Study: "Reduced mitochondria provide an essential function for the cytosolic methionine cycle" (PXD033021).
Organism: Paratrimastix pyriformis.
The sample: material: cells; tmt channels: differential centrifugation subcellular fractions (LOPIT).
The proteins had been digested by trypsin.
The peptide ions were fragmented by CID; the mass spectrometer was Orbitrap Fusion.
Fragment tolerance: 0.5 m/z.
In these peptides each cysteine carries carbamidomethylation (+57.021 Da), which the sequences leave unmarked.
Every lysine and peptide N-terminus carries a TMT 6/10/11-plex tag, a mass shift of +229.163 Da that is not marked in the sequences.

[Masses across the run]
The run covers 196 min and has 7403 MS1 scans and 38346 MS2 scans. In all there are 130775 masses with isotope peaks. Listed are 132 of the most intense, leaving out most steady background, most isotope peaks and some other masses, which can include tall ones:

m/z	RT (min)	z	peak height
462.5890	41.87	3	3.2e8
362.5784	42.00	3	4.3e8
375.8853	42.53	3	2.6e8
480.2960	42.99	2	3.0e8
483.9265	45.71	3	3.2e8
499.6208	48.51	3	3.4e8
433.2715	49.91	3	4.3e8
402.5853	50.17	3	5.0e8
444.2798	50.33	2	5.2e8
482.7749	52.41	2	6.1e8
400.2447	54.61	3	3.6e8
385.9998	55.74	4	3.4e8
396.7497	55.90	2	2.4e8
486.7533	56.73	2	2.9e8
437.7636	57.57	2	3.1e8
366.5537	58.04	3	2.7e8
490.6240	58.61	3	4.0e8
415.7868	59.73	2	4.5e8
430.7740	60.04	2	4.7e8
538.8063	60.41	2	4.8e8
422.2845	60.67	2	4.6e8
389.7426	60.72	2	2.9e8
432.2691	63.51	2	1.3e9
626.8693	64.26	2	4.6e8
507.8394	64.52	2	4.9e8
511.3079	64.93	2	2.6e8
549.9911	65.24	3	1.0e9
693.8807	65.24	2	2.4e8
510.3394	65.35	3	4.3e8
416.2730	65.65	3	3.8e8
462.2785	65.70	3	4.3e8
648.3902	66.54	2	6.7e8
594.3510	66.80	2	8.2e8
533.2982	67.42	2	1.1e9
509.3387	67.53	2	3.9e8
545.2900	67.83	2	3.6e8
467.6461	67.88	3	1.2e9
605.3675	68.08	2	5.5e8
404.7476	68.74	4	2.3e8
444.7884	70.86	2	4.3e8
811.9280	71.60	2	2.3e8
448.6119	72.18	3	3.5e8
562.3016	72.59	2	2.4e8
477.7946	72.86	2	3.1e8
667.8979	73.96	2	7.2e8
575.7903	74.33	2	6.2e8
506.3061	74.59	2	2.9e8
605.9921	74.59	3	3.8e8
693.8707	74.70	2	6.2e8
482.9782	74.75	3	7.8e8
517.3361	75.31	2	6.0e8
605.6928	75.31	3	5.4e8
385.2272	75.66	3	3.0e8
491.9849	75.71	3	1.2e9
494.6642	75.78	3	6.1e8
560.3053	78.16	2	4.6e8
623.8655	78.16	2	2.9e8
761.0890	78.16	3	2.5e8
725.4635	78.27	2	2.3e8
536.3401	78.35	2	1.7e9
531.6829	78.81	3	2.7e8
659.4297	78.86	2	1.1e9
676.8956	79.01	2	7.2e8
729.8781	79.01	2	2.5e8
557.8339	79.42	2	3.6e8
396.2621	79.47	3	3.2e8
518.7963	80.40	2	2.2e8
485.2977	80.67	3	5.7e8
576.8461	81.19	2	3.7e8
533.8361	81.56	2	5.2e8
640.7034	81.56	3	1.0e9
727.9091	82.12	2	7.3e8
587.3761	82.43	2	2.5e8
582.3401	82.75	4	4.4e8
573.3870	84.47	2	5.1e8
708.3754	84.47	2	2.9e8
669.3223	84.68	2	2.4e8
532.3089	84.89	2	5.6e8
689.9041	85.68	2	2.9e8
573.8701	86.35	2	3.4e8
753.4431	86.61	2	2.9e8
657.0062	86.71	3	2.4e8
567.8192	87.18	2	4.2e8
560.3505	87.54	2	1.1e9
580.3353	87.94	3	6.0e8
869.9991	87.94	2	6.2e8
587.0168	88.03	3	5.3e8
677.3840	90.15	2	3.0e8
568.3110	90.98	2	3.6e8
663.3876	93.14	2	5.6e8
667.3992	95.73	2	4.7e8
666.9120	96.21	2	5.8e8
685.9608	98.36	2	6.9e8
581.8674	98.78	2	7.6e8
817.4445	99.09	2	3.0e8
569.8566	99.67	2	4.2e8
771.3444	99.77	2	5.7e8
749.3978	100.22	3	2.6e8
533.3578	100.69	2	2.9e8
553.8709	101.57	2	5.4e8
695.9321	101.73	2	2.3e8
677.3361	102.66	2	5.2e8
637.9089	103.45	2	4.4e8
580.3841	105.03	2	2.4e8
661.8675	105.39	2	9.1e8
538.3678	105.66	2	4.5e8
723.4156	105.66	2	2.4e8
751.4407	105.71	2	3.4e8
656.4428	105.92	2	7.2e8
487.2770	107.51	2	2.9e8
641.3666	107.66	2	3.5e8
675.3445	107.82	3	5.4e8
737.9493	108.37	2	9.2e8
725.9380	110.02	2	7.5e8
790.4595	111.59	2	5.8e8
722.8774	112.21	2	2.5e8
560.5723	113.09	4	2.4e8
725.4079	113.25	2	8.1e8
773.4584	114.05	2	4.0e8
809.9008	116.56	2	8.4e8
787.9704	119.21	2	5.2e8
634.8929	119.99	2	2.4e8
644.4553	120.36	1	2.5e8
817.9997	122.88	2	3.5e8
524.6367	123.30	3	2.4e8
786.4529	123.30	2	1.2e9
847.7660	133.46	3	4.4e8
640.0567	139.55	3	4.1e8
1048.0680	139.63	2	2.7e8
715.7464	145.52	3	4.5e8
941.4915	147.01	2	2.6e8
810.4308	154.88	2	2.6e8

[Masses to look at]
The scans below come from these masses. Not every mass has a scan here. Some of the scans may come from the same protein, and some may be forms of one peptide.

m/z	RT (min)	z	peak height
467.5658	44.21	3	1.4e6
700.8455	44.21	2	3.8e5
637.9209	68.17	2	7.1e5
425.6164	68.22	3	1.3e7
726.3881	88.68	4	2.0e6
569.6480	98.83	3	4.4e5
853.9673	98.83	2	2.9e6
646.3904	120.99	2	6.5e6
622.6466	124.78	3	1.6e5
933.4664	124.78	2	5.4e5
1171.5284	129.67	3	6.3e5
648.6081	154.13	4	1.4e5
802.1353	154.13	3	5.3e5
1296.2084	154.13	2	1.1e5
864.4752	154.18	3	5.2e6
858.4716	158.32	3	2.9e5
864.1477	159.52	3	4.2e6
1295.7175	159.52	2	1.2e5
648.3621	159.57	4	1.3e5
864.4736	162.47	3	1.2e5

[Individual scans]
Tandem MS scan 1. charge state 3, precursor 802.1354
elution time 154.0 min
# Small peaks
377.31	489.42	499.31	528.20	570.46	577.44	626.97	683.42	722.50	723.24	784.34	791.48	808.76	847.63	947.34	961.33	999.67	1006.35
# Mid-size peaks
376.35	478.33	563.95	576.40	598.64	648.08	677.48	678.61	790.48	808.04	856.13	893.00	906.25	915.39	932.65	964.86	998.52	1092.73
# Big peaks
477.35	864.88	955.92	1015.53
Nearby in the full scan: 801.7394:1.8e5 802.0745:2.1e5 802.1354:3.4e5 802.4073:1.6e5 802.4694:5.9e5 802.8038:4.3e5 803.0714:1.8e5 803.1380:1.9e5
Assignment: VAVALTDVGASVMNGITVTK
Estimated probability: 0.99
Protein: Niemann-Pick type protein 1B (PAPYR_1949, A0ABQ8UVJ2)
Annotation:
| m/z | ion |
|---|---|
| 376.35 | y1 +K |
| 477.35 | y2 +T |
| 576.40 | y3 +V |
| 677.48 | y4 +T |
| 790.48 | y5 +I |
| 847.63 | y6 +G |
| 1092.73 | y8 +MN |
| 499.31 | b3 +VAV |
| 570.46 | b4 +A |
| 683.42 | b5 +L |
| 784.34 | b6 +T |
| 998.52 | b8 +DV |
| 563.95 | b10++ +GA |
| 722.50 | b13++ +SVM |
| 808.04 | b15++ +NG |
| 864.88 | b16++ +I |
| 1015.53 | b19++ +TVT |
| 648.08 | b12-H2O++ |
| 906.25 | b17-H2O++ |
| 955.92 | b18-H2O++ |
| 377.31 | y1 isotope |
| 478.33 | y2 isotope |
| 577.44 | y3 isotope |
| 678.61 | y4 isotope |
| 791.48 | y5 isotope |
| 999.67 | b8 isotope |

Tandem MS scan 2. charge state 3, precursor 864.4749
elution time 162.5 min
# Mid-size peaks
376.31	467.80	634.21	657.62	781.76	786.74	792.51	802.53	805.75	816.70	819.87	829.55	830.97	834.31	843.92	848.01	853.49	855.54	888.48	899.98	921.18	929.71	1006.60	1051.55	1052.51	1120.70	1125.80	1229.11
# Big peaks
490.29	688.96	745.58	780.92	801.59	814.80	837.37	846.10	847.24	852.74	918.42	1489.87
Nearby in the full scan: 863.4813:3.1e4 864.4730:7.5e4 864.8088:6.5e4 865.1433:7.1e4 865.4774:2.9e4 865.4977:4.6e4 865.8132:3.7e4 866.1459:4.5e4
Assignment: QSDYINGLANAIALADQ(deam)LNK
Estimated probability: 0.85
Protein: Niemann-Pick type protein 1B (PAPYR_1949, A0ABQ8UVJ2)
Annotation:
| m/z | ion |
|---|---|
| 376.31 | y1 +K |
| 490.29 | y2 +N |
| 847.24 | y5 +DQ(deam)L |
| 918.42 | y6 +A |
| 1120.70 | b8 |
| 688.96 | b11++ +ANA |
| 1489.87 | b12 +I |
| 745.58 | b12++ |
| 780.92 | b13++ +A |
| 837.37 | b14++ +L |
| 1051.55 | b18++ |

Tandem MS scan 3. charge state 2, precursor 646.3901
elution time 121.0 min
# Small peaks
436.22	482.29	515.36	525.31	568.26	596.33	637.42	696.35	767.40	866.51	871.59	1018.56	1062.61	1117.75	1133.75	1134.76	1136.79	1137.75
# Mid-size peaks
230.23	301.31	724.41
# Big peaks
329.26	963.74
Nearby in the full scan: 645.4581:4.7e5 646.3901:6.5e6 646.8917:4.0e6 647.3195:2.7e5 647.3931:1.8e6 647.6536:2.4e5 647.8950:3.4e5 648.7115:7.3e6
Assignment: VPVAQFFVR
Estimated probability: 0.99
Protein: Niemann-Pick type protein 1B (PAPYR_1949, A0ABQ8UVJ2)
Annotation:
| m/z | ion |
|---|---|
| 767.40 | y6 |
| 866.51 | y7 +V |
| 963.74 | y8 +P |
| 329.26 | b1 +V |
| 525.31 | b3 +PV |
| 596.33 | b4 +A |
| 724.41 | b5 +Q |
| 871.59 | b6 +F |
| 1018.56 | b7 +F |
| 1117.75 | b8 +V |
| 301.31 | a1 |
| 637.42 | p-H2O++ |

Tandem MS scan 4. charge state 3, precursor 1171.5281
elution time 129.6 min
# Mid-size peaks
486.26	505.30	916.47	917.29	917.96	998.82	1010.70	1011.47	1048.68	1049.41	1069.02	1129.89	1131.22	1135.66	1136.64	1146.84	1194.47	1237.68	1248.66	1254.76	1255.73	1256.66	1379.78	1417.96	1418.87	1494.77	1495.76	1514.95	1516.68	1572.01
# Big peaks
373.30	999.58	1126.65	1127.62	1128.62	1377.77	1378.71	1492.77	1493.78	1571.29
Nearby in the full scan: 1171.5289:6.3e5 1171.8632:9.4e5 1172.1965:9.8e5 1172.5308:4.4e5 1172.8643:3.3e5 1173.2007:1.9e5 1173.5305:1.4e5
Assignment: CTCGPNTDLEDPDEYVYQPIEDDALPTR
Estimated probability: 0.90
Protein: Niemann-Pick type protein 1B (PAPYR_1949, A0ABQ8UVJ2)
Annotation:
| m/z | ion |
|---|---|
| 373.30 | y3 +PTR |
| 916.47 | y8 |
| 1126.65 | y10 +PI |
| 1254.76 | y11 +Q |
| 1417.96 | y12 +Y |
| 1011.47 | y17++ |
| 1135.66 | b8 |
| 1248.66 | b9 +L |
| 1377.77 | b10 +E |
| 1492.77 | b11 +D |
| 1048.68 | b16++ |
| 1194.47 | b18++ +YQ |
| 1237.68 | y11-NH3 |
| 1127.62 | y10 isotope |
| 1136.64 | b8 isotope |
| 1255.73 | y11 isotope |
| 1378.71 | b10 isotope |
| 1493.78 | b11 isotope |

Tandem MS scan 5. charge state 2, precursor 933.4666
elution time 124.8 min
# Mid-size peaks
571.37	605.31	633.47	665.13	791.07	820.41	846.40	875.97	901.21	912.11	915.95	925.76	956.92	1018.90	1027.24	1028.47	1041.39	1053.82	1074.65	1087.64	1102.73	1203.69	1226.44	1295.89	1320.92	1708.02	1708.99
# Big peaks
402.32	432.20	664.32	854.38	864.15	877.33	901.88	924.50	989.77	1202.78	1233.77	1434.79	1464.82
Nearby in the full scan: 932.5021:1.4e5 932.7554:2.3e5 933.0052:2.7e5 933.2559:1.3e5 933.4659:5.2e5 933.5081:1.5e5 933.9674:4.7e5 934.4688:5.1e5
Assignment: SDNSPFPLDFDQVR
Estimated probability: 0.99
Protein: Niemann-Pick type protein 1B (PAPYR_1949, A0ABQ8UVJ2)
Annotation:
| m/z | ion |
|---|---|
| 402.32 | y3 +QVR |
| 664.32 | y5 +FD |
| 989.77 | y8 +PLD |
| 1233.77 | y10 +PF |
| 1320.92 | y11 +S |
| 1434.79 | y12 +N |
| 432.20 | b2 +SD |
| 633.47 | b4 +NS |
| 877.33 | b6 +PF |
| 1087.64 | b8 +PL |
| 1202.78 | b9 +D |
| 1464.82 | b11 +FD |
| 605.31 | a4 |
| 924.50 | p-H2O++ |
| 665.13 | y5 isotope |
| 1203.69 | b9 isotope |

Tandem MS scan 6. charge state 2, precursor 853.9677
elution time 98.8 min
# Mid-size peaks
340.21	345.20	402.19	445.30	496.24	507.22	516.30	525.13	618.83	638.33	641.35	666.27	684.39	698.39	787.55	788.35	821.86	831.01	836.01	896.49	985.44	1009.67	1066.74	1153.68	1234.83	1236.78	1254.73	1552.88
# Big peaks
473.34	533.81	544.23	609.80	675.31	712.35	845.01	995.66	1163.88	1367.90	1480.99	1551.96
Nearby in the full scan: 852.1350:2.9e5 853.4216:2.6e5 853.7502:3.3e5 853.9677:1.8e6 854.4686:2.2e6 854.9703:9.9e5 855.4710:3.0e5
Assignment: DGAAPAPSLGSTIIAH
Estimated probability: 0.99
Protein: Niemann-Pick type protein 1B (PAPYR_1949, A0ABQ8UVJ2)
Annotation:
| m/z | ion |
|---|---|
| 340.21 | y3 +IAH |
| 698.39 | y7 |
| 995.66 | y10 +PSL |
| 533.81 | y11++ +A |
| 1163.88 | y12 +P |
| 1234.83 | y13 +A |
| 345.20 | b1 +D |
| 402.19 | b2 +G |
| 473.34 | b3 +A |
| 544.23 | b4 +A |
| 712.35 | b6 +PA |
| 896.49 | b8 +PS |
| 1009.67 | b9 +L |
| 1153.68 | b11 +GS |
| 1254.73 | b12 +T |
| 1367.90 | b13 +I |
| 1480.99 | b14 +I |
| 1551.96 | b15 +A |
| 525.13 | y11-H2O++ |
| 1236.78 | b12-H2O |
| 445.30 | a3 |
| 516.30 | a4 |
| 684.39 | a6 |
| 641.35 | b5 or y6 |
| 1066.74 | y11 or b10 |
| 845.01 | p-H2O++ |
| 1552.88 | b15 isotope |

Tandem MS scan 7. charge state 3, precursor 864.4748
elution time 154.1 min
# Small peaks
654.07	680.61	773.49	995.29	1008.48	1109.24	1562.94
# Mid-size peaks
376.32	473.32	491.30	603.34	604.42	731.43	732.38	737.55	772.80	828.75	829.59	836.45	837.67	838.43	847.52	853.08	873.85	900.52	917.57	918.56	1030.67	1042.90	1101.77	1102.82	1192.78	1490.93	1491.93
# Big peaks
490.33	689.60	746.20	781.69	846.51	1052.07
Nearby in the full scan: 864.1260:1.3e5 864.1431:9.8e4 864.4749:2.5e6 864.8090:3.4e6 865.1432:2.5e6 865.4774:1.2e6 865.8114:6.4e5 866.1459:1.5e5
Assignment: QSDYIN(deam)GLANAIALADQLNK
Estimated probability: 0.90
Protein: Niemann-Pick type protein 1B (PAPYR_1949, A0ABQ8UVJ2)
Annotation:
| m/z | ion |
|---|---|
| 376.32 | y1 +K |
| 490.33 | y2 +N |
| 603.34 | y3 +L |
| 731.43 | y4 +Q |
| 846.51 | y5 +D |
| 917.57 | y6 +A |
| 1030.67 | y7 +L |
| 1101.77 | y8 +A |
| 836.45 | b5 |
| 1008.48 | b7 +N(deam)G |
| 1192.78 | b9 +LA |
| 654.07 | b10++ +N |
| 689.60 | b11++ +A |
| 1490.93 | b12 +I |
| 746.20 | b12++ |
| 781.69 | b13++ +A |
| 838.43 | b14++ +L |
| 873.85 | b15++ +A |
| 995.29 | b17++ +DQ |
| 473.32 | y2-NH3 |
| 900.52 | y6-NH3 |
| 680.61 | b11-H2O++ |
| 491.30 | y2 isotope |
| 604.42 | y3 isotope |
| 847.52 | y5 isotope |
| 918.56 | y6 isotope |
| 1102.82 | y8 isotope |
| 1491.93 | b12 isotope |

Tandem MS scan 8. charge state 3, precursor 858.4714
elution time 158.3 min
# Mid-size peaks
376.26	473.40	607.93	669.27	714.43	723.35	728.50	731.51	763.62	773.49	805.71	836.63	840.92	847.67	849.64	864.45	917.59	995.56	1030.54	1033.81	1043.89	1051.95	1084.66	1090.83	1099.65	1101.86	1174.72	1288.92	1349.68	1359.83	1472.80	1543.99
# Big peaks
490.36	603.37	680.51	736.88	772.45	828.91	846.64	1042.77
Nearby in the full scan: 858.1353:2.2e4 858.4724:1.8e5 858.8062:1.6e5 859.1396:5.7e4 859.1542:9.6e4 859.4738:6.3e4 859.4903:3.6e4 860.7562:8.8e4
Assignment: QSDYIN(-nh3)GLANAIALADQLNK
Estimated probability: 0.45
Next best: QSDYINGLAN(-nh3)AIALADQLNK [0.25]
Too few site-determining ions to place the modification firmly.
Protein: Niemann-Pick type protein 1B (PAPYR_1949, A0ABQ8UVJ2), if the peptide is right
Annotation for the first candidate:
| m/z | ion |
|---|---|
| 376.26 | y1 +K |
| 490.36 | y2 +N |
| 603.37 | y3 +L |
| 731.51 | y4 +Q |
| 846.64 | y5 +D |
| 917.59 | y6 +A |
| 1030.54 | y7 +L |
| 1101.86 | y8 +A |
| 607.93 | y9++ +I |
| 723.35 | b4 |
| 836.63 | b5 +I |
| 1174.72 | b9 |
| 1288.92 | b10 +N |
| 1359.83 | b11 +A |
| 680.51 | b11++ |
| 1472.80 | b12 +I |
| 736.88 | b12++ |
| 1543.99 | b13 +A |
| 772.45 | b13++ |
| 828.91 | b14++ +L |
| 864.45 | b15++ +A |
| 1042.77 | b18++ +DQL |
| 473.40 | y2-NH3 |
| 714.43 | y4-NH3 |
| 1084.66 | y8-NH3 |
| 763.62 | b13-H2O++ |
| 1033.81 | b18-H2O++ |
| 1090.83 | b19-H2O++ |
| 1099.65 | b19++ or y19-H2O++ |
| 847.67 | y5 isotope |

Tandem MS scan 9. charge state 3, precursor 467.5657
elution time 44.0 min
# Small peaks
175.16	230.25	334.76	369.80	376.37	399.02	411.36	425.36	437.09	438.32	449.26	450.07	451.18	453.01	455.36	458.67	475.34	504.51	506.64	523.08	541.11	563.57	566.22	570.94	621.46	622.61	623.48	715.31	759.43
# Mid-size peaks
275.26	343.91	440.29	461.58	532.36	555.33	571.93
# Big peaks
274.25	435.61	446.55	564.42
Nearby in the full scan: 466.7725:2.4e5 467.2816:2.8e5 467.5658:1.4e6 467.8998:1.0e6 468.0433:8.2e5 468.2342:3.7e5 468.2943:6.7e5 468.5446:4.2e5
Assignment: AHTM(ox)YYDVR
Estimated probability: 0.98
Protein: Niemann-Pick type protein 1B (PAPYR_1949, A0ABQ8UVJ2)
Annotation:
| m/z | ion |
|---|---|
| 175.16 | y1 +R |
| 274.25 | y2 +V |
| 715.31 | y5 +YYD |
| 438.32 | b2 +AH |
| 343.91 | b4++ +TM(ox) |
| 425.36 | b5++ +Y |
| 564.42 | b7++ +YD |
| 555.33 | b7-H2O++ |
| 461.58 | p-H2O+++ |

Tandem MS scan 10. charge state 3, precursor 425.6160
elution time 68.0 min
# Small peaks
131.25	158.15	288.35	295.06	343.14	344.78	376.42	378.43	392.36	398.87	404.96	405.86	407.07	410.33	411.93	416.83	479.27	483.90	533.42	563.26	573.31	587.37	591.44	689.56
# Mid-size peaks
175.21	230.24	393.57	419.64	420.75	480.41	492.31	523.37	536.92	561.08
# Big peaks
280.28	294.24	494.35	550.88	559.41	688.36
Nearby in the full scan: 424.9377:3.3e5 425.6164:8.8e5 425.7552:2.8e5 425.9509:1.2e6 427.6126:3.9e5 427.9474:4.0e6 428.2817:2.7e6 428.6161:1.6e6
Assignment: KPVGFIR
Estimated probability: 0.99
Protein: Niemann-Pick type protein 1B (PAPYR_1949, A0ABQ8UVJ2)
Annotation:
| m/z | ion |
|---|---|
| 175.21 | y1 +R |
| 492.31 | y4 +GFI |
| 591.44 | y5 +V |
| 688.36 | y6 +P |
| 344.78 | y6++ |
| 587.37 | b1 +K |
| 294.24 | b1++ |
| 494.35 | b5++ |
| 550.88 | b6++ +I |
| 158.15 | y1-NH3 |
| 559.41 | a1 |

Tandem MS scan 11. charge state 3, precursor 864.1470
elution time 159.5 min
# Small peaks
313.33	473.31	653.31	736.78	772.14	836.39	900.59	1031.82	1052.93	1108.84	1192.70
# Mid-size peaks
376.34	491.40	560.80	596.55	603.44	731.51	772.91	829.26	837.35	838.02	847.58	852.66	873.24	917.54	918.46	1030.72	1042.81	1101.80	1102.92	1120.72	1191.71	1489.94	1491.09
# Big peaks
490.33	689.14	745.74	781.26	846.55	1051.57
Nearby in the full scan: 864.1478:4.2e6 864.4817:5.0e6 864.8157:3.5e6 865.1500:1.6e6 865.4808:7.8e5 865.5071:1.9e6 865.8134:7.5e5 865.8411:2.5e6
Relative to scan 7, the neutral mass is about 0.98 Da lighter. The peaks in common include that scan's y1, y2, y3, y4, y5, y6, y7 and y8.
Assignment: QSDYINGLANAIALADQLNK
Estimated probability: 0.99
Protein: Niemann-Pick type protein 1B (PAPYR_1949, A0ABQ8UVJ2)
Annotation:
| m/z | ion |
|---|---|
| 376.34 | y1 +K |
| 490.33 | y2 +N |
| 603.44 | y3 +L |
| 731.51 | y4 +Q |
| 846.55 | y5 +D |
| 917.54 | y6 +A |
| 1030.72 | y7 +L |
| 1101.80 | y8 +A |
| 836.39 | b5 |
| 1120.72 | b8 +NGL |
| 560.80 | b8++ |
| 1191.71 | b9 +A |
| 653.31 | b10++ +N |
| 689.14 | b11++ +A |
| 1489.94 | b12 +I |
| 745.74 | b12++ |
| 781.26 | b13++ +A |
| 837.35 | b14++ +L |
| 873.24 | b15++ +A |
| 473.31 | y2-NH3 |
| 900.59 | y6-NH3 |
| 772.14 | b13-H2O++ |
| 491.40 | y2 isotope |
| 847.58 | y5 isotope |
| 918.46 | y6 isotope |
| 1031.82 | y7 isotope |
| 1102.92 | y8 isotope |
| 1192.70 | b9 isotope |

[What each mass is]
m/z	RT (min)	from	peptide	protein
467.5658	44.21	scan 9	AHTM(ox)YYDVR	Niemann-Pick type protein 1B (A0ABQ8UVJ2)
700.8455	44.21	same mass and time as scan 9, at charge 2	AHTM(ox)YYDVR	Niemann-Pick type protein 1B (A0ABQ8UVJ2)
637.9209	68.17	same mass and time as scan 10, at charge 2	KPVGFIR	Niemann-Pick type protein 1B (A0ABQ8UVJ2)
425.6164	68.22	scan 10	KPVGFIR	Niemann-Pick type protein 1B (A0ABQ8UVJ2)
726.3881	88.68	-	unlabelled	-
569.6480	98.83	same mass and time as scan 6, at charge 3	DGAAPAPSLGSTIIAH	Niemann-Pick type protein 1B (A0ABQ8UVJ2)
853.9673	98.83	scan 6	DGAAPAPSLGSTIIAH	Niemann-Pick type protein 1B (A0ABQ8UVJ2)
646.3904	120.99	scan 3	VPVAQFFVR	Niemann-Pick type protein 1B (A0ABQ8UVJ2)
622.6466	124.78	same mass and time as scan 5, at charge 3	SDNSPFPLDFDQVR	Niemann-Pick type protein 1B (A0ABQ8UVJ2)
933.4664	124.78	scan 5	SDNSPFPLDFDQVR	Niemann-Pick type protein 1B (A0ABQ8UVJ2)
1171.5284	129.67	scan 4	CTCGPNTDLEDPDEYVYQPIEDDALPTR	Niemann-Pick type protein 1B (A0ABQ8UVJ2)
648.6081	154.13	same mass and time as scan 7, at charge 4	QSDYIN(deam)GLANAIALADQLNK	Niemann-Pick type protein 1B (A0ABQ8UVJ2)
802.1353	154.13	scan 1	VAVALTDVGASVMNGITVTK	Niemann-Pick type protein 1B (A0ABQ8UVJ2)
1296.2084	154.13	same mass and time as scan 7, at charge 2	QSDYIN(deam)GLANAIALADQLNK	Niemann-Pick type protein 1B (A0ABQ8UVJ2)
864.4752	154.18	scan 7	QSDYIN(deam)GLANAIALADQLNK	Niemann-Pick type protein 1B (A0ABQ8UVJ2)
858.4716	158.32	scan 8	QSDYIN(-nh3)GLANAIALADQLNK (only a guess)	Niemann-Pick type protein 1B (A0ABQ8UVJ2), if the peptide is right
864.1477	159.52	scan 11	QSDYINGLANAIALADQLNK	Niemann-Pick type protein 1B (A0ABQ8UVJ2)
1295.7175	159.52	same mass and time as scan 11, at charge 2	QSDYINGLANAIALADQLNK	Niemann-Pick type protein 1B (A0ABQ8UVJ2)
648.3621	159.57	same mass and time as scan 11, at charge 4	QSDYINGLANAIALADQLNK	Niemann-Pick type protein 1B (A0ABQ8UVJ2)
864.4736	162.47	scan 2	QSDYINGLANAIALADQ(deam)LNK	Niemann-Pick type protein 1B (A0ABQ8UVJ2)

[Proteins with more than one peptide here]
- Scans 1, 2, 3, 4, 5, 6, 7, 9, 10 and 11: 8 peptides of Niemann-Pick type protein 1B (PAPYR_1949, A0ABQ8UVJ2). These scans cover residues 181-194, 202-210, 595-603, 753-780, 786-801, 830-836, 1069-1088 and 1203-1222 of its 1317 residues. Scan 8 may belong here too.